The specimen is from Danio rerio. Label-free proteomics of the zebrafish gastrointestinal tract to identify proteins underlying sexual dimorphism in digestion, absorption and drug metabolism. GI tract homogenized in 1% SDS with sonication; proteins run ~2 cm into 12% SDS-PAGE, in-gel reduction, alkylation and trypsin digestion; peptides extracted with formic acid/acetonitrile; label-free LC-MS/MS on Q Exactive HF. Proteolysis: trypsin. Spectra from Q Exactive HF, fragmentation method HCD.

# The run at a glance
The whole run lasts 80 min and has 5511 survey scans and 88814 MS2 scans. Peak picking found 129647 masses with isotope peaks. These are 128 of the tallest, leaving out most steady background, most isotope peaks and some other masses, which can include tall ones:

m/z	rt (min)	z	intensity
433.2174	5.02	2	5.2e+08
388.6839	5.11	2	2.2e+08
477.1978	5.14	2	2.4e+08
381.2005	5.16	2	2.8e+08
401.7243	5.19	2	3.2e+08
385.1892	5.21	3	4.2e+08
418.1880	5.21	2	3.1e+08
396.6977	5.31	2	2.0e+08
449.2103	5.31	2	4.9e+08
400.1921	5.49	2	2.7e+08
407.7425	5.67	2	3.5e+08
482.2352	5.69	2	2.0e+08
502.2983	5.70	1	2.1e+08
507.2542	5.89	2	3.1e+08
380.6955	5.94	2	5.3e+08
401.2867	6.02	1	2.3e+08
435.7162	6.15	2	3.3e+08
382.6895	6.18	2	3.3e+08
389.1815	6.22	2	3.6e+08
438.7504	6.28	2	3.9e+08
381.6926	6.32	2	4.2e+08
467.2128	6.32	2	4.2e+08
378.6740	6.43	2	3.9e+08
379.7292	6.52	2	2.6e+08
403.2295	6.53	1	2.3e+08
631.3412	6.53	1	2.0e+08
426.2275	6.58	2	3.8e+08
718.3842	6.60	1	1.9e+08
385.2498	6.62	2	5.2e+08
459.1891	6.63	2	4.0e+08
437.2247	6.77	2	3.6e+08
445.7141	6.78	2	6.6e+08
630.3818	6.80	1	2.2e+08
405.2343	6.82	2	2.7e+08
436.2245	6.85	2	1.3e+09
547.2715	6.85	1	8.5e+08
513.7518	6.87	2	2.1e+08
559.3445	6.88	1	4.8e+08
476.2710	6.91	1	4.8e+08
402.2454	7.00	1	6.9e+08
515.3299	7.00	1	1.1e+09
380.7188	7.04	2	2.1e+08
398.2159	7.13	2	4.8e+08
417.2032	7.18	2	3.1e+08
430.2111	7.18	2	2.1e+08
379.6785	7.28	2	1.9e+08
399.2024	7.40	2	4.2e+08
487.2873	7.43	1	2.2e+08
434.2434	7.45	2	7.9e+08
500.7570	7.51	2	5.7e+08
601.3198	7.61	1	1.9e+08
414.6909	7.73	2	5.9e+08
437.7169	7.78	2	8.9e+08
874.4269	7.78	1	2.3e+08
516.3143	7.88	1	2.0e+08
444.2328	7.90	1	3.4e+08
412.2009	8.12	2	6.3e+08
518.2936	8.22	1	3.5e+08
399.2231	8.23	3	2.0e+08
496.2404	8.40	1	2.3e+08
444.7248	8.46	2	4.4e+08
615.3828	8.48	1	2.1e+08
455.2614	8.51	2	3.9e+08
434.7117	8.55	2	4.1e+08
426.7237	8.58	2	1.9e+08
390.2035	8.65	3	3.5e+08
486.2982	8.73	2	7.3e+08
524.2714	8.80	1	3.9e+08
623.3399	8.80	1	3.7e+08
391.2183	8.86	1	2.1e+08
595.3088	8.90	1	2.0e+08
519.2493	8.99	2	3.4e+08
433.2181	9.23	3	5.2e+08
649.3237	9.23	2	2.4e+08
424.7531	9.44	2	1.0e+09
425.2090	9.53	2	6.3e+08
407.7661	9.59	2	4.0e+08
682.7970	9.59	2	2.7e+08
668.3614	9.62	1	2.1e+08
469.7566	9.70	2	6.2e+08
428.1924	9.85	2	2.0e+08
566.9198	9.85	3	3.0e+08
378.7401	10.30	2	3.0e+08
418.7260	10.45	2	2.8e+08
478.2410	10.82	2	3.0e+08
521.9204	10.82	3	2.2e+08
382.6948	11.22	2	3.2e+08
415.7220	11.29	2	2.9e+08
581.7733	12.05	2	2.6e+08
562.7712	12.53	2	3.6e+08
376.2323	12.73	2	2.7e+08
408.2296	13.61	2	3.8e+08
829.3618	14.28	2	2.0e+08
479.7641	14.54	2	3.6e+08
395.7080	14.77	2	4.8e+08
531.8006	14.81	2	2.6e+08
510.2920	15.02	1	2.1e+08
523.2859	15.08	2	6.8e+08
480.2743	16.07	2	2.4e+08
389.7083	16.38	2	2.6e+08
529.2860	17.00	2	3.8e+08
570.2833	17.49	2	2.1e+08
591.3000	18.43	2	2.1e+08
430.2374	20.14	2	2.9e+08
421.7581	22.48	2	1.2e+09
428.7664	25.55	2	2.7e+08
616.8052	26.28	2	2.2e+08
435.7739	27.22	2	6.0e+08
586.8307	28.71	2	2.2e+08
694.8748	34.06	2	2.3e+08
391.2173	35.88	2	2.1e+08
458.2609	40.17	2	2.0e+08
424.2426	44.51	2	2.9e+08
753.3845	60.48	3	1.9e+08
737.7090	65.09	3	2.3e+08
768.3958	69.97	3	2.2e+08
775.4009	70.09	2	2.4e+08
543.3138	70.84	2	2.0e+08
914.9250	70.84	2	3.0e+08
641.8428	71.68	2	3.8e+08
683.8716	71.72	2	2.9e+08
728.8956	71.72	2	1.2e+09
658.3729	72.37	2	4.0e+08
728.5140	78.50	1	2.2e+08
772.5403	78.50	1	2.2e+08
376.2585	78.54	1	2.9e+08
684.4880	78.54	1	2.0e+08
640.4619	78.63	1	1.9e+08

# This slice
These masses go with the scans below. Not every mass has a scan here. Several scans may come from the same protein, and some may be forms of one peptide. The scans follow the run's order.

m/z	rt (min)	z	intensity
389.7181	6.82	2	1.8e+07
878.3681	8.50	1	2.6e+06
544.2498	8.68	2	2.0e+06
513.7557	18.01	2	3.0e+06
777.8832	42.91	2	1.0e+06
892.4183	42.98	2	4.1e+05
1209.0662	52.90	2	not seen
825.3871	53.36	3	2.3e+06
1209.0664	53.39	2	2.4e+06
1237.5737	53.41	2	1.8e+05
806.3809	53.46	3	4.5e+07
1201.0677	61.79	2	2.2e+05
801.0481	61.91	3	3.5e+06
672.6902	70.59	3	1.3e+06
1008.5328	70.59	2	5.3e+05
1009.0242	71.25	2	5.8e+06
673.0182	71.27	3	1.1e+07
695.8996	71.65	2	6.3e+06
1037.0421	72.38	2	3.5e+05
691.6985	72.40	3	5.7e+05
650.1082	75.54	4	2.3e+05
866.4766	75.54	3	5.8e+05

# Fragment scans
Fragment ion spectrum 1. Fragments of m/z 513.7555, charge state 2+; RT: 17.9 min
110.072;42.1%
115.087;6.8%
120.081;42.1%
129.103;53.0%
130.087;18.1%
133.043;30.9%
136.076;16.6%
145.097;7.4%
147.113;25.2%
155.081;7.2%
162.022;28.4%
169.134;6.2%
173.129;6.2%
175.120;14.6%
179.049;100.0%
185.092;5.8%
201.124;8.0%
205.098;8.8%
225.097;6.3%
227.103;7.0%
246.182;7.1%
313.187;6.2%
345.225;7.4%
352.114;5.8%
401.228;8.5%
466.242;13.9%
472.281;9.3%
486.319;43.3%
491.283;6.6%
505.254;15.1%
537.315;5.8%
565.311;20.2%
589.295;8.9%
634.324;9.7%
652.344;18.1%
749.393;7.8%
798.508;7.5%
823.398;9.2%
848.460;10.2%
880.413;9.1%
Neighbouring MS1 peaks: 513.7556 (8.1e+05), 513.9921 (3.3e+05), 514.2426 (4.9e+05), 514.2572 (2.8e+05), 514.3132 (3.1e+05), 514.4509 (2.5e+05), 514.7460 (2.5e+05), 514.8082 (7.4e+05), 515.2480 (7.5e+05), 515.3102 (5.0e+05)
Interpreted peaks: [(179.049, "y1 +C(+57.02)"), (466.242, "b4"), (565.311, "b5 +V"), (652.344, "b6 +S"), (749.393, "b7 +P"), (848.460, "b8 +V"), (537.315, "a5"), (110.072, "Imm-H"), (133.043, "Imm-C(cam)")]
Shortlist:
* INTHVSPVC(+57.02) | 0.99
Protein: chymotrypsin (ctrb.1, Q7SX97)

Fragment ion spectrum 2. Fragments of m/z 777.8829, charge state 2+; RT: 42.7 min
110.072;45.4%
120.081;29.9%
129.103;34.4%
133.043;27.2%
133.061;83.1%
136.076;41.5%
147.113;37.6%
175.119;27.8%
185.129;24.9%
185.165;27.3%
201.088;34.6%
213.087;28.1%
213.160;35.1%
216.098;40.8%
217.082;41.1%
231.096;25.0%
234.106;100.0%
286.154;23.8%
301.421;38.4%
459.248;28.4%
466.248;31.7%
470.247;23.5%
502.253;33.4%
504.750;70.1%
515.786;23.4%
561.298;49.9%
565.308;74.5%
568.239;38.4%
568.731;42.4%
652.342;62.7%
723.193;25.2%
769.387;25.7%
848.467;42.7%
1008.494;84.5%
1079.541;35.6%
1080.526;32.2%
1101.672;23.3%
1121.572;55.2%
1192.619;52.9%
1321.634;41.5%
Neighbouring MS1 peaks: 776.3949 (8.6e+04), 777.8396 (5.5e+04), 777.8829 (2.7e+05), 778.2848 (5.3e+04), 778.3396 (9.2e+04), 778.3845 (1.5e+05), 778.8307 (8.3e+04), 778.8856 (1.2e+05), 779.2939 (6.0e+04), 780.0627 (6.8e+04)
Relative to scan 1, this peptide measures about 528.25 Da heavier. The peaks in common include that scan's b4, b5, b6 and b8.
Interpreted peaks: [(133.061, "y1 +N"), (234.106, "y2 +T"), (466.248, "b4"), (565.308, "b5 +V"), (652.342, "b6 +S"), (848.467, "b8 +PV"), (1008.494, "b9 +C(+57.02)"), (504.750, "b9 2+"), (1121.572, "b10 +L"), (561.298, "b10 2+"), (1192.619, "b11 +A"), (1321.634, "b12 +E"), (216.098, "y2-H2O"), (217.082, "y2-NH3"), (185.129, "int LA"), (201.088, "int AE"), (213.087, "int ET-H2O"), (231.096, "int ET"), (470.247, "int PVC(+57.02)L"), (110.072, "Imm-H"), (133.043, "Imm-C(cam)")]
Shortlist:
* INTHVSPVC(+57.02)LAETN | 0.99
Protein: chymotrypsin (ctrb.1, Q7SX97)

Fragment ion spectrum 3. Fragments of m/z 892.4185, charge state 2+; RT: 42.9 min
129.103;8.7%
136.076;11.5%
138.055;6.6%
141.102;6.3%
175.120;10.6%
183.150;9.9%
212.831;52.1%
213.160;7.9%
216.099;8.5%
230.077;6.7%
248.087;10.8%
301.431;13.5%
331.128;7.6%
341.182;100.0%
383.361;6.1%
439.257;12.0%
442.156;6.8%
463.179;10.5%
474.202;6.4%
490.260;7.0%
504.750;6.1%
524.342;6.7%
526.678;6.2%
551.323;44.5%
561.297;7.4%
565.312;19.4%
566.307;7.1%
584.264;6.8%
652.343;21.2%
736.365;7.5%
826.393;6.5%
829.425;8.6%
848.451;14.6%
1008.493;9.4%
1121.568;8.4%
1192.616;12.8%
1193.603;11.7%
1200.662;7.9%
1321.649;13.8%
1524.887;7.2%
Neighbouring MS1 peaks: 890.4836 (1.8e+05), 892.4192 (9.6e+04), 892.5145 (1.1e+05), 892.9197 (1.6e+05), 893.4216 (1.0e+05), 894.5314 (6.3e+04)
Relative to scan 2, the neutral mass is about 229.07 Da heavier. The peaks in common include scan 2's b6, b8, b9, b9 2+, b10, b10 2+, b11 and b12. Shifted by that mass: scan 2's y2 to 463.179 (y4 here).
Interpreted peaks: [(248.087, "y2 +DN"), (463.179, "y4 +TN"), (565.312, "b5"), (652.343, "b6 +S"), (848.451, "b8 +PV"), (1008.493, "b9 +C(+57.02)"), (504.750, "b9 2+"), (1121.568, "b10 +L"), (561.297, "b10 2+"), (1192.616, "b11 +A"), (1321.649, "b12 +E"), (826.393, "b15 2+ +TND"), (230.077, "y2-H2O"), (331.128, "int TND"), (474.202, "int C(+57.02)LAE")]
Shortlist:
* INTHVSPVC(+57.02)LAETNDN | 0.99
Protein: chymotrypsin (ctrb.1, Q7SX97)

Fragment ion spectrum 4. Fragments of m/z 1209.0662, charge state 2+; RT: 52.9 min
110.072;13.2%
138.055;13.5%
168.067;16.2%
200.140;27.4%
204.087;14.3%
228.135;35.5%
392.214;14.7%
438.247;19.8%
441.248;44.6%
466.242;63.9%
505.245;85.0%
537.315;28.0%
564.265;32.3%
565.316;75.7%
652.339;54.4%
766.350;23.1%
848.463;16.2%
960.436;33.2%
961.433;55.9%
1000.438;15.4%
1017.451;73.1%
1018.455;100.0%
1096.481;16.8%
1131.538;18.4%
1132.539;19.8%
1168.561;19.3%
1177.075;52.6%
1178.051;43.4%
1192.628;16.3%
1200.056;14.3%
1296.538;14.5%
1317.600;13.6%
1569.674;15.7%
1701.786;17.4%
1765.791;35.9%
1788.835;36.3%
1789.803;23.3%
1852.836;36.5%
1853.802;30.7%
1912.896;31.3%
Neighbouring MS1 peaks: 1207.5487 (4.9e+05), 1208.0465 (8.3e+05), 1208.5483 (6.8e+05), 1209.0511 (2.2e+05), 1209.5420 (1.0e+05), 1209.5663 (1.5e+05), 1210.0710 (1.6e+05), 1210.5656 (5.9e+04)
Compared with scan 3, this peptide measures about 633.30 Da heavier. Shared peaks include scan 3's b5, b6, b8 and b11. Shifted by that mass: scan 3's y4 to 1096.481 (y10 here).
Interpreted peaks: [(505.245, "y5"), (766.350, "y7 +NF"), (1096.481, "y10 +TND"), (1296.538, "y12 +AE"), (1569.674, "y14 +C(+57.02)L"), (1852.836, "y17 +SPV"), (228.135, "b2 +IN"), (466.242, "b4 +TH"), (565.316, "b5 +V"), (652.339, "b6 +S"), (848.463, "b8 +PV"), (1192.628, "b11 +C(+57.02)LA"), (1765.791, "b16"), (1912.896, "b17 +F"), (441.248, "y5-CH4SO"), (1701.786, "y16-CH4SO"), (1788.835, "y17-CH4SO"), (200.140, "a2"), (438.247, "a4"), (537.315, "a5"), (1177.075, "precursor-CH4SO 2+"), (1200.056, "precursor-H2O 2+"), (110.072, "Imm-H")]
Shortlist:
* INTHVSPVC(+57.02)LAETNDNFPGGM(+15.99)K | 0.98
Protein: chymotrypsin (ctrb.1, Q7SX97)

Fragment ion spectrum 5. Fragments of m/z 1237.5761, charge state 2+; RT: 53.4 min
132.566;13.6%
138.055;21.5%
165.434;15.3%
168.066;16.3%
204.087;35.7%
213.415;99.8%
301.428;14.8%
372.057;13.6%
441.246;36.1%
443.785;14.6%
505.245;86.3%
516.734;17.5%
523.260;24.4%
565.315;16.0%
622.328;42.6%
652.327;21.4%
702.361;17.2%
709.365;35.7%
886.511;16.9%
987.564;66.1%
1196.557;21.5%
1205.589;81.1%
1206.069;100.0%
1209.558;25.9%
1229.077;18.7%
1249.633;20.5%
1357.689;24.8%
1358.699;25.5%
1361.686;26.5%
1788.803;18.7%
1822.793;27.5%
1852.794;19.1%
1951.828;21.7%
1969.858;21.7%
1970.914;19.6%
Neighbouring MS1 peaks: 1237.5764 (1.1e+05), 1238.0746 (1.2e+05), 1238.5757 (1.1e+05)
Interpreted peaks: [(505.245, "y5"), (1852.794, "y17"), (523.260, "b4"), (622.328, "b5 +V"), (709.365, "b6 +S"), (1249.633, "b11"), (441.246, "y5-CH4SO"), (1229.077, "precursor-NH3 2+")]
Shortlist:
* INTH(+57.02)VSPVC(+57.02)LAETNDNFPGGM(+15.99)K | 0.35
* none of these | 0.65
Protein: chymotrypsin (ctrb.1, Q7SX97), if the peptide is right

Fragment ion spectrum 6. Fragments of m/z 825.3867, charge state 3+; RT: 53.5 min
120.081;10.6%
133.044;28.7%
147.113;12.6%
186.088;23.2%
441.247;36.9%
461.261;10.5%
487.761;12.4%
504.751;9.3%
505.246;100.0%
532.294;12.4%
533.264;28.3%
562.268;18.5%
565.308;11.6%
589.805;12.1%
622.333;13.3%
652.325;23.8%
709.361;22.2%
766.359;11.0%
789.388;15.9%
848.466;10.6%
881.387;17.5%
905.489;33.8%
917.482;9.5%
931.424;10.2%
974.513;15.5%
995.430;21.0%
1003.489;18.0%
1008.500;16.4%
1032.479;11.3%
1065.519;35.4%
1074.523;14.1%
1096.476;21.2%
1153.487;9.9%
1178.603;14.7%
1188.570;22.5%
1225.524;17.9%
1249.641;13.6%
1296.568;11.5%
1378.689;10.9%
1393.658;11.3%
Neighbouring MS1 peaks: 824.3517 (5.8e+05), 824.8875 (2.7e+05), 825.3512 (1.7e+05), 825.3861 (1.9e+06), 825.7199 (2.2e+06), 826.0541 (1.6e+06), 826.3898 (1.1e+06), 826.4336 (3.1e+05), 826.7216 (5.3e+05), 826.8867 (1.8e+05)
Interpreted peaks: [(147.113, "y1 +K"), (505.246, "y5"), (766.359, "y7 +NF"), (881.387, "y8 +D"), (995.430, "y9 +N"), (1096.476, "y10 +T"), (1225.524, "y11 +E"), (1296.568, "y12 +A"), (622.333, "b5"), (709.361, "b6 +S"), (905.489, "b8 +PV"), (1065.519, "b9 +C(+57.02)"), (533.264, "b9 2+"), (1178.603, "b10 +L"), (589.805, "b10 2+"), (1249.641, "b11 +A"), (1378.689, "b12 +E"), (789.388, "b7-NH3"), (120.081, "Imm-F"), (133.044, "Imm-C(cam)")]
Shortlist:
* INTH(+57.02)VSPVC(+57.02)LAETNDNFP(+15.99)GGMK | 0.45
* INTH(+57.02)VSPVC(+57.02)LAETNDNFPGGM(+15.99)K | 0.20
* none of these | 0.35
Protein: chymotrypsin (ctrb.1, Q7SX97), if the peptide is right

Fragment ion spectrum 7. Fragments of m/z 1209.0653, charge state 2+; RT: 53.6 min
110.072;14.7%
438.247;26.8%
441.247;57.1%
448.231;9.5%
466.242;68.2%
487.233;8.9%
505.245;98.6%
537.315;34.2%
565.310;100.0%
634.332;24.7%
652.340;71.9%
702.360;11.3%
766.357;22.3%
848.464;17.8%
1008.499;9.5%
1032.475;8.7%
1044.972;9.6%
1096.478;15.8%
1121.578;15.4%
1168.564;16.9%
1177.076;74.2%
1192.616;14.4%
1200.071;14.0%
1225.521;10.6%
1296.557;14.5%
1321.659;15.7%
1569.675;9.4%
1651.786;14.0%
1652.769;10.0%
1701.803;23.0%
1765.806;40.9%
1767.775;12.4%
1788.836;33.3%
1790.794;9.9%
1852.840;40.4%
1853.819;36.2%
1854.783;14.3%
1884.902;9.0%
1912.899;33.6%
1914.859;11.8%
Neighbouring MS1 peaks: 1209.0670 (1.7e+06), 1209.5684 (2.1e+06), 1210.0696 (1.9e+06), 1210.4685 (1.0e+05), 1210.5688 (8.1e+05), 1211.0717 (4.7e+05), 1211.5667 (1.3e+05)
The same precursor as scan 4. Recurring here: scan 4's b16, b17, y5, y7, y10, y12, y14 and y17.
Interpreted peaks: [(505.245, "y5"), (766.357, "y7 +NF"), (1096.478, "y10 +TND"), (1225.521, "y11 +E"), (1296.557, "y12 +A"), (1569.675, "y14 +C(+57.02)L"), (1852.840, "y17 +SPV"), (1044.972, "y19 2+ +HV"), (466.242, "b4"), (565.310, "b5 +V"), (652.340, "b6 +S"), (848.464, "b8 +PV"), (1008.499, "b9 +C(+57.02)"), (1121.578, "b10 +L"), (1192.616, "b11 +A"), (1321.659, "b12 +E"), (1651.786, "b15 +TND"), (1765.806, "b16 +N"), (1912.899, "b17 +F"), (441.247, "y5-CH4SO"), (702.360, "y7-CH4SO"), (1032.475, "y10-CH4SO"), (1701.803, "y16-CH4SO"), (1788.836, "y17-CH4SO"), (448.231, "b4-H2O"), (634.332, "b6-H2O"), (438.247, "a4"), (537.315, "a5"), (1884.902, "a17"), (1177.076, "precursor-CH4SO 2+"), (1200.071, "precursor-H2O 2+"), (110.072, "Imm-H")]
Shortlist:
* INTHVSPVC(+57.02)LAETNDNFPGGM(+15.99)K | 0.98
Protein: chymotrypsin (ctrb.1, Q7SX97)

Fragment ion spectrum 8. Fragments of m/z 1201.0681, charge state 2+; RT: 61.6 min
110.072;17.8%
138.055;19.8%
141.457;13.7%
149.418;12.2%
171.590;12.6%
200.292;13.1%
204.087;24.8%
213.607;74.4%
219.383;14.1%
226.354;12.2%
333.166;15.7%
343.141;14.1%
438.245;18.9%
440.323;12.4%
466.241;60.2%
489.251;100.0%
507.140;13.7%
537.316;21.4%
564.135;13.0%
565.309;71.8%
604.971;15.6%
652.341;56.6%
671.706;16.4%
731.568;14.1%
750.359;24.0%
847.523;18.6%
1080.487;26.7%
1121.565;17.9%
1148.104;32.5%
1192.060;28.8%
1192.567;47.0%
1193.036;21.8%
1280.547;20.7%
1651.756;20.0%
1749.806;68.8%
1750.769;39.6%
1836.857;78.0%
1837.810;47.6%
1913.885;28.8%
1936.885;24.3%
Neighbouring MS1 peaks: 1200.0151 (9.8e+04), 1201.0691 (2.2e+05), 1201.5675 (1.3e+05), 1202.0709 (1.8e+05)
Relative to scan 7, this peptide measures about 15.99 Da lighter. Recurring here: scan 7's b4, b5, b6, b10 and b15. Shifted by that mass: that scan's y5 to 489.251, y7 to 750.359, y10 to 1080.487, y12 to 1280.547, y17 to 1836.857.
Interpreted peaks: [(489.251, "y5"), (750.359, "y7 +NF"), (1080.487, "y10 +TND"), (1280.547, "y12 +AE"), (1749.806, "y16"), (1836.857, "y17 +S"), (466.241, "b4"), (565.309, "b5 +V"), (652.341, "b6 +S"), (1121.565, "b10"), (1651.756, "b15"), (438.245, "a4"), (537.316, "a5"), (1192.060, "precursor-H2O 2+"), (1192.567, "precursor-NH3 2+"), (343.141, "int PGGM"), (110.072, "Imm-H")]
Shortlist:
* INTHVSPVC(+57.02)LAETNDNFPGGMK | 0.90
Protein: chymotrypsin (ctrb.1, Q7SX97)

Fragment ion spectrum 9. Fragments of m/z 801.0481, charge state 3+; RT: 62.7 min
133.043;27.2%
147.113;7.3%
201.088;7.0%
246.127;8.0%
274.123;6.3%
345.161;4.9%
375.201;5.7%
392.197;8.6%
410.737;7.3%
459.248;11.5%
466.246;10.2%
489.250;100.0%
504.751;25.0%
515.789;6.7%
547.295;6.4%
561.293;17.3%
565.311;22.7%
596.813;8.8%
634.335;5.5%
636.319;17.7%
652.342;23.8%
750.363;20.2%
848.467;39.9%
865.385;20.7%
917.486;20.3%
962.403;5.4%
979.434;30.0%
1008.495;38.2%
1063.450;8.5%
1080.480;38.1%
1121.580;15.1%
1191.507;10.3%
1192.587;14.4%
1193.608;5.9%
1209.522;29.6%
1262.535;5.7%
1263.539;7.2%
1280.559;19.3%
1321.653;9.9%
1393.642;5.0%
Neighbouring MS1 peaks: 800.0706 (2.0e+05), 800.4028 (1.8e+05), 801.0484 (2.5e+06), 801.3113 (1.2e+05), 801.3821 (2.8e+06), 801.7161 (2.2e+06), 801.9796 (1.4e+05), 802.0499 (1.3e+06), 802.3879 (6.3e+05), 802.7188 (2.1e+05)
Same neutral mass as scan 8, at another charge. The peaks in common include scan 8's b4, b5, b6, b10, y5, y7, y10 and y12.
Interpreted peaks: [(147.113, "y1 +K"), (392.197, "y4 +GGM"), (489.250, "y5 +P"), (636.319, "y6 +F"), (750.363, "y7 +N"), (865.385, "y8 +D"), (979.434, "y9 +N"), (1080.480, "y10 +T"), (1209.522, "y11 +E"), (1280.559, "y12 +A"), (1393.642, "y13 +L"), (466.246, "b4"), (565.311, "b5 +V"), (652.342, "b6 +S"), (375.201, "b7 2+ +P"), (848.467, "b8 +V"), (1008.495, "b9 +C(+57.02)"), (504.751, "b9 2+"), (1121.580, "b10 +L"), (561.293, "b10 2+"), (596.813, "b11 2+ +A"), (1321.653, "b12 +E"), (962.403, "y9-NH3"), (1063.450, "y10-NH3"), (1191.507, "y11-H2O"), (1263.539, "y12-NH3"), (547.295, "b5-H2O"), (634.335, "b6-H2O"), (201.088, "int AE"), (246.127, "int C(+57.02)L-CO"), (274.123, "int C(+57.02)L"), (345.161, "int C(+57.02)LA"), (133.043, "Imm-C(cam)")]
Shortlist:
* INTHVSPVC(+57.02)LAETNDNFPGGMK | 0.99
Protein: chymotrypsin (ctrb.1, Q7SX97)

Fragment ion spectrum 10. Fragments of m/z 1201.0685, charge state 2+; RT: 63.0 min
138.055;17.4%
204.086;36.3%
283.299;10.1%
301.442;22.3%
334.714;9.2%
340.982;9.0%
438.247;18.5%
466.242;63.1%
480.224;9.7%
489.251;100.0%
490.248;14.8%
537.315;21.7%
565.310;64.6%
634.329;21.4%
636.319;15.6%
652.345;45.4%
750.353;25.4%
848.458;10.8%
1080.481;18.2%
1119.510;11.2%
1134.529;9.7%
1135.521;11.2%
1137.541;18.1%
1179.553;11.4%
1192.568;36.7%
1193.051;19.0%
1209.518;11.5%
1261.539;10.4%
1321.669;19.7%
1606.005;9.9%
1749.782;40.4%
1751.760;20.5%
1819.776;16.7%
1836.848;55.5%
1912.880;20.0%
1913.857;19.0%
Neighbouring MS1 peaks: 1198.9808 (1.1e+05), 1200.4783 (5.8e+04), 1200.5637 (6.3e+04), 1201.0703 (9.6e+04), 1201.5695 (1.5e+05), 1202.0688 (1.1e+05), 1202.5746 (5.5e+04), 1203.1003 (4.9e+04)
The same neutral mass as scan 9, in a different charge state and at about the same time. The peaks in common include that scan's b6, b8, b12, y5, y6, y7, y10 and y11.
Interpreted peaks: [(489.251, "y5"), (636.319, "y6 +F"), (750.353, "y7 +N"), (1080.481, "y10 +TND"), (1209.518, "y11 +E"), (1749.782, "y16"), (1836.848, "y17 +S"), (466.242, "b4"), (565.310, "b5 +V"), (652.345, "b6 +S"), (848.458, "b8 +PV"), (1321.669, "b12"), (1912.880, "b17"), (1819.776, "y17-NH3"), (1135.521, "y21-H2O 2+"), (634.329, "b6-H2O"), (1119.510, "b21-NH3 2+"), (438.247, "a4"), (537.315, "a5"), (1192.568, "precursor-NH3 2+")]
Shortlist:
* INTHVSPVC(+57.02)LAETNDNFPGGMK | 0.90
Protein: chymotrypsin (ctrb.1, Q7SX97)

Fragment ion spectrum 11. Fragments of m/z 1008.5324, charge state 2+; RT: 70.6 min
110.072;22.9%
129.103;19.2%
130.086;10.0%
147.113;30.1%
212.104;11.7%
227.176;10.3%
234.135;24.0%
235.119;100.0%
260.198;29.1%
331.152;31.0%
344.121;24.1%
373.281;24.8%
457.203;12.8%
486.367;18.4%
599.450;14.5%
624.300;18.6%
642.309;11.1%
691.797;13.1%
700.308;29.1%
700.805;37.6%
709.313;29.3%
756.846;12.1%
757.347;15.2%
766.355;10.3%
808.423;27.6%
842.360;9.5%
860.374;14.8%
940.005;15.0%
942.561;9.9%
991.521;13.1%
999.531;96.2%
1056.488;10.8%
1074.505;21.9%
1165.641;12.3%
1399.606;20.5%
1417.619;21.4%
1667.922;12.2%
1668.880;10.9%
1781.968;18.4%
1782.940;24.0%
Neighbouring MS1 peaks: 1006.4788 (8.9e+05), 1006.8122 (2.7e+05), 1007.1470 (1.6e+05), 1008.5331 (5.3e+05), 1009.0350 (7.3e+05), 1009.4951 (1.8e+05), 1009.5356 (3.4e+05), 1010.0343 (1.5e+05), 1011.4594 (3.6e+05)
Interpreted peaks: [(147.113, "y1 +K"), (260.198, "y2 +I"), (373.281, "y3 +L"), (486.367, "y4 +L"), (599.450, "y5 +I"), (942.561, "y8 +NND"), (1667.922, "y14"), (1781.968, "y15 +N"), (940.005, "y16 2+ +P"), (235.119, "b2 +HP"), (860.374, "b7"), (1074.505, "b9 +TI"), (1417.619, "b12 +NND"), (709.313, "b12 2+"), (129.103, "y1-H2O"), (130.086, "y1-NH3"), (331.152, "b3-H2O"), (842.360, "b7-H2O"), (1056.488, "b9-H2O"), (1399.606, "b12-H2O"), (700.308, "b12-H2O 2+"), (700.805, "b12-NH3 2+"), (756.846, "b13-H2O 2+"), (757.347, "b13-NH3 2+"), (999.531, "precursor-H2O 2+"), (212.104, "int PN"), (227.176, "int IL"), (344.121, "int NND"), (457.203, "int INND"), (110.072, "Imm-H")]
Shortlist:
* HPNYNSFTINNDILLIK | 0.99
Protein: chymotrypsin (ctrb.1, Q7SX97)

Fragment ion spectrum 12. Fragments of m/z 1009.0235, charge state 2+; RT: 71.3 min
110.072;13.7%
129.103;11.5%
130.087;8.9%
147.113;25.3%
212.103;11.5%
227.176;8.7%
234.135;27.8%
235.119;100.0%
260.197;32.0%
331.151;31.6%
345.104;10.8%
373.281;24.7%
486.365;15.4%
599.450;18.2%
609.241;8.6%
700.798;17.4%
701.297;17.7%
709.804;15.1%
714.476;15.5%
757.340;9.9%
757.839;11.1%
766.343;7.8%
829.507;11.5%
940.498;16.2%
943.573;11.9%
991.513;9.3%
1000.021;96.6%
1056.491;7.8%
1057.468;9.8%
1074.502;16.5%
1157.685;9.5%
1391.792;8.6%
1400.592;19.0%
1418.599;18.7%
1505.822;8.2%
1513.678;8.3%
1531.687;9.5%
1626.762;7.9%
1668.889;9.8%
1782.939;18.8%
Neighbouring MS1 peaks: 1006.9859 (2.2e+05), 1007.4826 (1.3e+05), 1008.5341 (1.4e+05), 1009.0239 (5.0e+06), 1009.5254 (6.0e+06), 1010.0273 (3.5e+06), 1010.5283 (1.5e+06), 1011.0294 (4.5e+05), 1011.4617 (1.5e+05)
Compared with scan 11, this peptide measures about 0.98 Da heavier. Recurring here: scan 11's b2, b9, y1, y2, y3, y4 and y5. Moved by the same mass, divided by the ion's charge: that scan's b12 to 1418.599, b12 2+ to 709.804, y14 to 1668.889, y15 to 1782.939, y16 2+ to 940.498.
Interpreted peaks: [(147.113, "y1 +K"), (260.197, "y2 +I"), (373.281, "y3 +L"), (486.365, "y4 +L"), (599.450, "y5 +I"), (714.476, "y6 +D"), (829.507, "y7 +N(+0.98)"), (1157.685, "y10 +TIN"), (1391.792, "y12 +SF"), (1505.822, "y13 +N"), (1668.889, "y14 +Y"), (1782.939, "y15 +N"), (940.498, "y16 2+ +P"), (235.119, "b2 +HP"), (1074.502, "b9"), (1418.599, "b12 +NN(+0.98)D"), (709.804, "b12 2+"), (1531.687, "b13 +I"), (766.343, "b13 2+"), (129.103, "y1-H2O"), (130.087, "y1-NH3"), (331.151, "b3-H2O"), (609.241, "b5-NH3"), (1056.491, "b9-H2O"), (1057.468, "b9-NH3"), (1400.592, "b12-H2O"), (700.798, "b12-H2O 2+"), (701.297, "b12-NH3 2+"), (1513.678, "b13-H2O"), (757.340, "b13-H2O 2+"), (757.839, "b13-NH3 2+"), (1626.762, "b14-H2O"), (1000.021, "precursor-H2O 2+"), (212.103, "int PN"), (227.176, "int IL"), (345.104, "int NN(+0.98)D"), (110.072, "Imm-H")]
Shortlist:
* HPNYNSFTINN(+0.98)DILLIK | 0.98
Protein: chymotrypsin (ctrb.1, Q7SX97)

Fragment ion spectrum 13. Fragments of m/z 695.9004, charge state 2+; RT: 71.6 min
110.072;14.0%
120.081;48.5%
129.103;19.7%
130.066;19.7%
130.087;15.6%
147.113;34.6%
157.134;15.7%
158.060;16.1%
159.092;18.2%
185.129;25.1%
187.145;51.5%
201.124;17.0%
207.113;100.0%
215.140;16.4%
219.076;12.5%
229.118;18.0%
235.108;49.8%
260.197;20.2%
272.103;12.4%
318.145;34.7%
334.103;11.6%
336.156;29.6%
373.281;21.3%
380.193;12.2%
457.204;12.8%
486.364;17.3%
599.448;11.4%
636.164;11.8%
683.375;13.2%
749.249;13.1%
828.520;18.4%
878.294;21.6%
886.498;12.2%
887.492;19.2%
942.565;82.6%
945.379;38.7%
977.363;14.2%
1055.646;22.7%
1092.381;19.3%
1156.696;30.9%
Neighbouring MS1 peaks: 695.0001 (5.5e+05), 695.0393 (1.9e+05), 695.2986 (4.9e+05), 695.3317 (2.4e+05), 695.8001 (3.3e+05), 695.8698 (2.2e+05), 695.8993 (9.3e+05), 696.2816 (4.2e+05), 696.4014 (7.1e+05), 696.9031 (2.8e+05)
Compared with scan 11, the neutral mass is about 625.26 Da lighter. Shared peaks include that scan's y1, y2, y3, y4, y5 and y8. Shifted by that mass: scan 11's b7 to 235.108 (b2 here), y15 to 1156.696 (y10 here).
Interpreted peaks: [(147.113, "y1 +K"), (260.197, "y2 +I"), (373.281, "y3 +L"), (486.364, "y4 +L"), (599.448, "y5 +I"), (828.520, "y7 +ND"), (942.565, "y8 +N"), (1055.646, "y9 +I"), (1156.696, "y10 +T"), (235.108, "b2 +SF"), (336.156, "b3 +T"), (129.103, "y1-H2O"), (130.087, "y1-NH3"), (318.145, "b3-H2O"), (207.113, "a2"), (187.145, "int TI-CO"), (201.124, "int DI-CO"), (215.140, "int TI"), (229.118, "int DI"), (457.204, "int INND"), (120.081, "Imm-F")]
Shortlist:
* SFTINNDILLIK | 0.99
Protein: chymotrypsin (ctrb.1, Q7SX97)

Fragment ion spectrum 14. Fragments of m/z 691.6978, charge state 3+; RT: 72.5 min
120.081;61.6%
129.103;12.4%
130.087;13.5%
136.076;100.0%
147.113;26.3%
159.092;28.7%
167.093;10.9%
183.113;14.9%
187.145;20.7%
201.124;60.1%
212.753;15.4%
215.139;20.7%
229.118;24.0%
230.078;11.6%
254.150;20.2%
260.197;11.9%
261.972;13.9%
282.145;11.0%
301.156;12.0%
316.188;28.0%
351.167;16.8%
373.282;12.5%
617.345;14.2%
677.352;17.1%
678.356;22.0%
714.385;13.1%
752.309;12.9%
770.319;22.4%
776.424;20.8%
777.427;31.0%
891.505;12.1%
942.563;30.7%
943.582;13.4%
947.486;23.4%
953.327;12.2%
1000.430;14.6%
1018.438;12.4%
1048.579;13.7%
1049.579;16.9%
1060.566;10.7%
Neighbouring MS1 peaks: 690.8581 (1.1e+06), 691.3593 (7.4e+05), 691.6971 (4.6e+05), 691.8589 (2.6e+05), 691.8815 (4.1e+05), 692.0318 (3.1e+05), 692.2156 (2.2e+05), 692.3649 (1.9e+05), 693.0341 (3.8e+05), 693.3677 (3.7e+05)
Interpreted peaks: [(147.113, "y1 +K"), (260.197, "y2 +I"), (373.282, "y3 +L"), (187.145, "y3 2+"), (942.563, "y8"), (770.319, "b6"), (1018.438, "b8 +FT"), (129.103, "y1-H2O"), (130.087, "y1-NH3"), (752.309, "b6-H2O"), (1000.430, "b8-H2O"), (167.093, "a1"), (201.124, "int DI-CO"), (215.139, "int TI"), (229.118, "int DI"), (230.078, "int ND"), (120.081, "Imm-F"), (136.076, "Imm-Y")]
Shortlist:
* H(+57.02)PNYNSFTINNDILLIK | 0.25
* (+57.02)-HPNYNSFTINNDILLIK | 0.10
* none of these | 0.65
Protein: chymotrypsin (ctrb.1, Q7SX97), if the peptide is right

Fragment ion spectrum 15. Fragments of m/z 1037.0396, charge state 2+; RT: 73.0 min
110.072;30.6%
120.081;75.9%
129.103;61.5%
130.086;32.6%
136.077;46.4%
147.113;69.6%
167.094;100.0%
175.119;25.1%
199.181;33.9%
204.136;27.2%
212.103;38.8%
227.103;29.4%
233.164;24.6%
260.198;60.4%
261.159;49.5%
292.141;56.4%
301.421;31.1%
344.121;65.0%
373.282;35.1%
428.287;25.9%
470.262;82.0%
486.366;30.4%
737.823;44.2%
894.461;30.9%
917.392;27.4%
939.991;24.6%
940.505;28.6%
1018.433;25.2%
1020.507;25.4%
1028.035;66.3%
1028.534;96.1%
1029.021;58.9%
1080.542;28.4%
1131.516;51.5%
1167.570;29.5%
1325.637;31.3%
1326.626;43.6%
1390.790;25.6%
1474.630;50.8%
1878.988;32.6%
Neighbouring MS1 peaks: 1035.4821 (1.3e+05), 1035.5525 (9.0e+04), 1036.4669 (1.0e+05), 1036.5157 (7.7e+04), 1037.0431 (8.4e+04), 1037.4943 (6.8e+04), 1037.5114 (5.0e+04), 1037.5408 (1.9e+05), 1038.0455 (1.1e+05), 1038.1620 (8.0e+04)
Against scan 11, this peptide measures about 57.01 Da heavier. The peaks in common include scan 11's y1, y2, y3, y4 and y16 2+. Shifted by that mass, divided by the ion's charge: that scan's b2 to 292.141, b7 to 917.392, b9 to 1131.516, b12 to 1474.630, b12 2+ to 737.823.
Interpreted peaks: [(147.113, "y1 +K"), (260.198, "y2 +I"), (373.282, "y3 +L"), (486.366, "y4 +L"), (1390.790, "y12"), (1878.988, "y16"), (939.991, "y16 2+"), (292.141, "b2 +H(+57.02)P"), (917.392, "b7"), (1018.433, "b8 +T"), (1131.516, "b9 +I"), (1474.630, "b12 +NND"), (737.823, "b12 2+"), (129.103, "y1-H2O"), (130.086, "y1-NH3"), (167.094, "a1"), (1028.035, "precursor-H2O 2+"), (1028.534, "precursor-NH3 2+"), (212.103, "int PN"), (344.121, "int NND"), (110.072, "Imm-H"), (120.081, "Imm-F"), (136.077, "Imm-Y")]
Shortlist:
* H(+57.02)PNYNSFTINNDILLIK | 0.90
Protein: chymotrypsin (ctrb.1, Q7SX97)

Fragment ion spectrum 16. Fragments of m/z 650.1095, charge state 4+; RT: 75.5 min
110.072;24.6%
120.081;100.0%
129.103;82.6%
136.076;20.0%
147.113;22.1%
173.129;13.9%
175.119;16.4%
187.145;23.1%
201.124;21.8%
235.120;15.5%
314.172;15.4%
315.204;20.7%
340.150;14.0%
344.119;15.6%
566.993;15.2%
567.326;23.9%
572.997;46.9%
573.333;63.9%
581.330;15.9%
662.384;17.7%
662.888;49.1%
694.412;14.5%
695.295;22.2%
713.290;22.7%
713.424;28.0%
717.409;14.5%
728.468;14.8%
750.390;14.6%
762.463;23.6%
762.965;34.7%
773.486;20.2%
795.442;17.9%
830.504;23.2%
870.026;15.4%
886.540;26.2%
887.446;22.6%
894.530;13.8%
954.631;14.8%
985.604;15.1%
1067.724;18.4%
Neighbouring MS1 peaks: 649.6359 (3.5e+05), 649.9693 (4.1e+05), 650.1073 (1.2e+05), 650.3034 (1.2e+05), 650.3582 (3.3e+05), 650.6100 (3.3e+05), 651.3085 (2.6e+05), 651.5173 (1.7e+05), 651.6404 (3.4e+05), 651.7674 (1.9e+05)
Against scan 11, this peptide measures about 581.36 Da heavier. The peaks in common include scan 11's b2 and y1. Moved by the same mass: scan 11's y3 to 954.631 (y9 here), y4 to 1067.724 (y10 here).
Interpreted peaks: [(147.113, "y1 +K"), (315.204, "y3 +PA"), (728.468, "y7"), (954.631, "y9 +LI"), (1067.724, "y10 +L"), (762.463, "y14 2+"), (235.120, "b2 +HP"), (129.103, "y1-H2O"), (201.124, "y2-NH3"), (695.295, "b6-H2O"), (344.119, "int NND"), (110.072, "Imm-H"), (120.081, "Imm-F"), (136.076, "Imm-Y"), (762.965, "y14 2+ isotope")]
Shortlist:
* HPNYNSFTINNDILLIKLATPAK | 0.90
Protein: chymotrypsin (ctrb.1, Q7SX97)

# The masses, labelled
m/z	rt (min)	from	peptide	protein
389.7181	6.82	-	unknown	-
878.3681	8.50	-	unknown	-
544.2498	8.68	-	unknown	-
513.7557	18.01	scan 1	INTHVSPVC(+57.02)	ctrb.1
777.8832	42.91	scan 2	INTHVSPVC(+57.02)LAETN	ctrb.1
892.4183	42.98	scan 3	INTHVSPVC(+57.02)LAETNDN	ctrb.1
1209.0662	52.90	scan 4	INTHVSPVC(+57.02)LAETNDNFPGGM(+15.99)K	ctrb.1
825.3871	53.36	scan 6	INTH(+57.02)VSPVC(+57.02)LAETNDNFP(+15.99)GGMK (only a guess)	ctrb.1, if the peptide is right
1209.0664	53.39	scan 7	INTHVSPVC(+57.02)LAETNDNFPGGM(+15.99)K	ctrb.1
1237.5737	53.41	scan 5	INTH(+57.02)VSPVC(+57.02)LAETNDNFPGGM(+15.99)K (only a guess)	ctrb.1, if the peptide is right
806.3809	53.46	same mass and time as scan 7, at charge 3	INTHVSPVC(+57.02)LAETNDNFPGGM(+15.99)K	ctrb.1
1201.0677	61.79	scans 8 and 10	INTHVSPVC(+57.02)LAETNDNFPGGMK	ctrb.1
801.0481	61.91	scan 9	INTHVSPVC(+57.02)LAETNDNFPGGMK	ctrb.1
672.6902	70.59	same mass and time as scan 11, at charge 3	HPNYNSFTINNDILLIK	ctrb.1
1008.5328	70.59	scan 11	HPNYNSFTINNDILLIK	ctrb.1
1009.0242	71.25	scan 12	HPNYNSFTINN(+0.98)DILLIK	ctrb.1
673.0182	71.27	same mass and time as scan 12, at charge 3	HPNYNSFTINN(+0.98)DILLIK	ctrb.1
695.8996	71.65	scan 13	SFTINNDILLIK	ctrb.1
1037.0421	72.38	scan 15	H(+57.02)PNYNSFTINNDILLIK	ctrb.1
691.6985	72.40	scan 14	H(+57.02)PNYNSFTINNDILLIK (only a guess)	ctrb.1, if the peptide is right
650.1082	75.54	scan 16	HPNYNSFTINNDILLIKLATPAK	ctrb.1
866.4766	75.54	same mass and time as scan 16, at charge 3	HPNYNSFTINNDILLIKLATPAK	ctrb.1

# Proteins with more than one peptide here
- Scans 1, 2, 3, 4, 7, 8, 9, 10, 11, 12, 13, 15 and 16: 7 peptides of chymotrypsin (ctrb.1, Q7SX97). These scans cover residues 109-153 of its 263 residues. Scans 5, 6 and 14 may belong here too.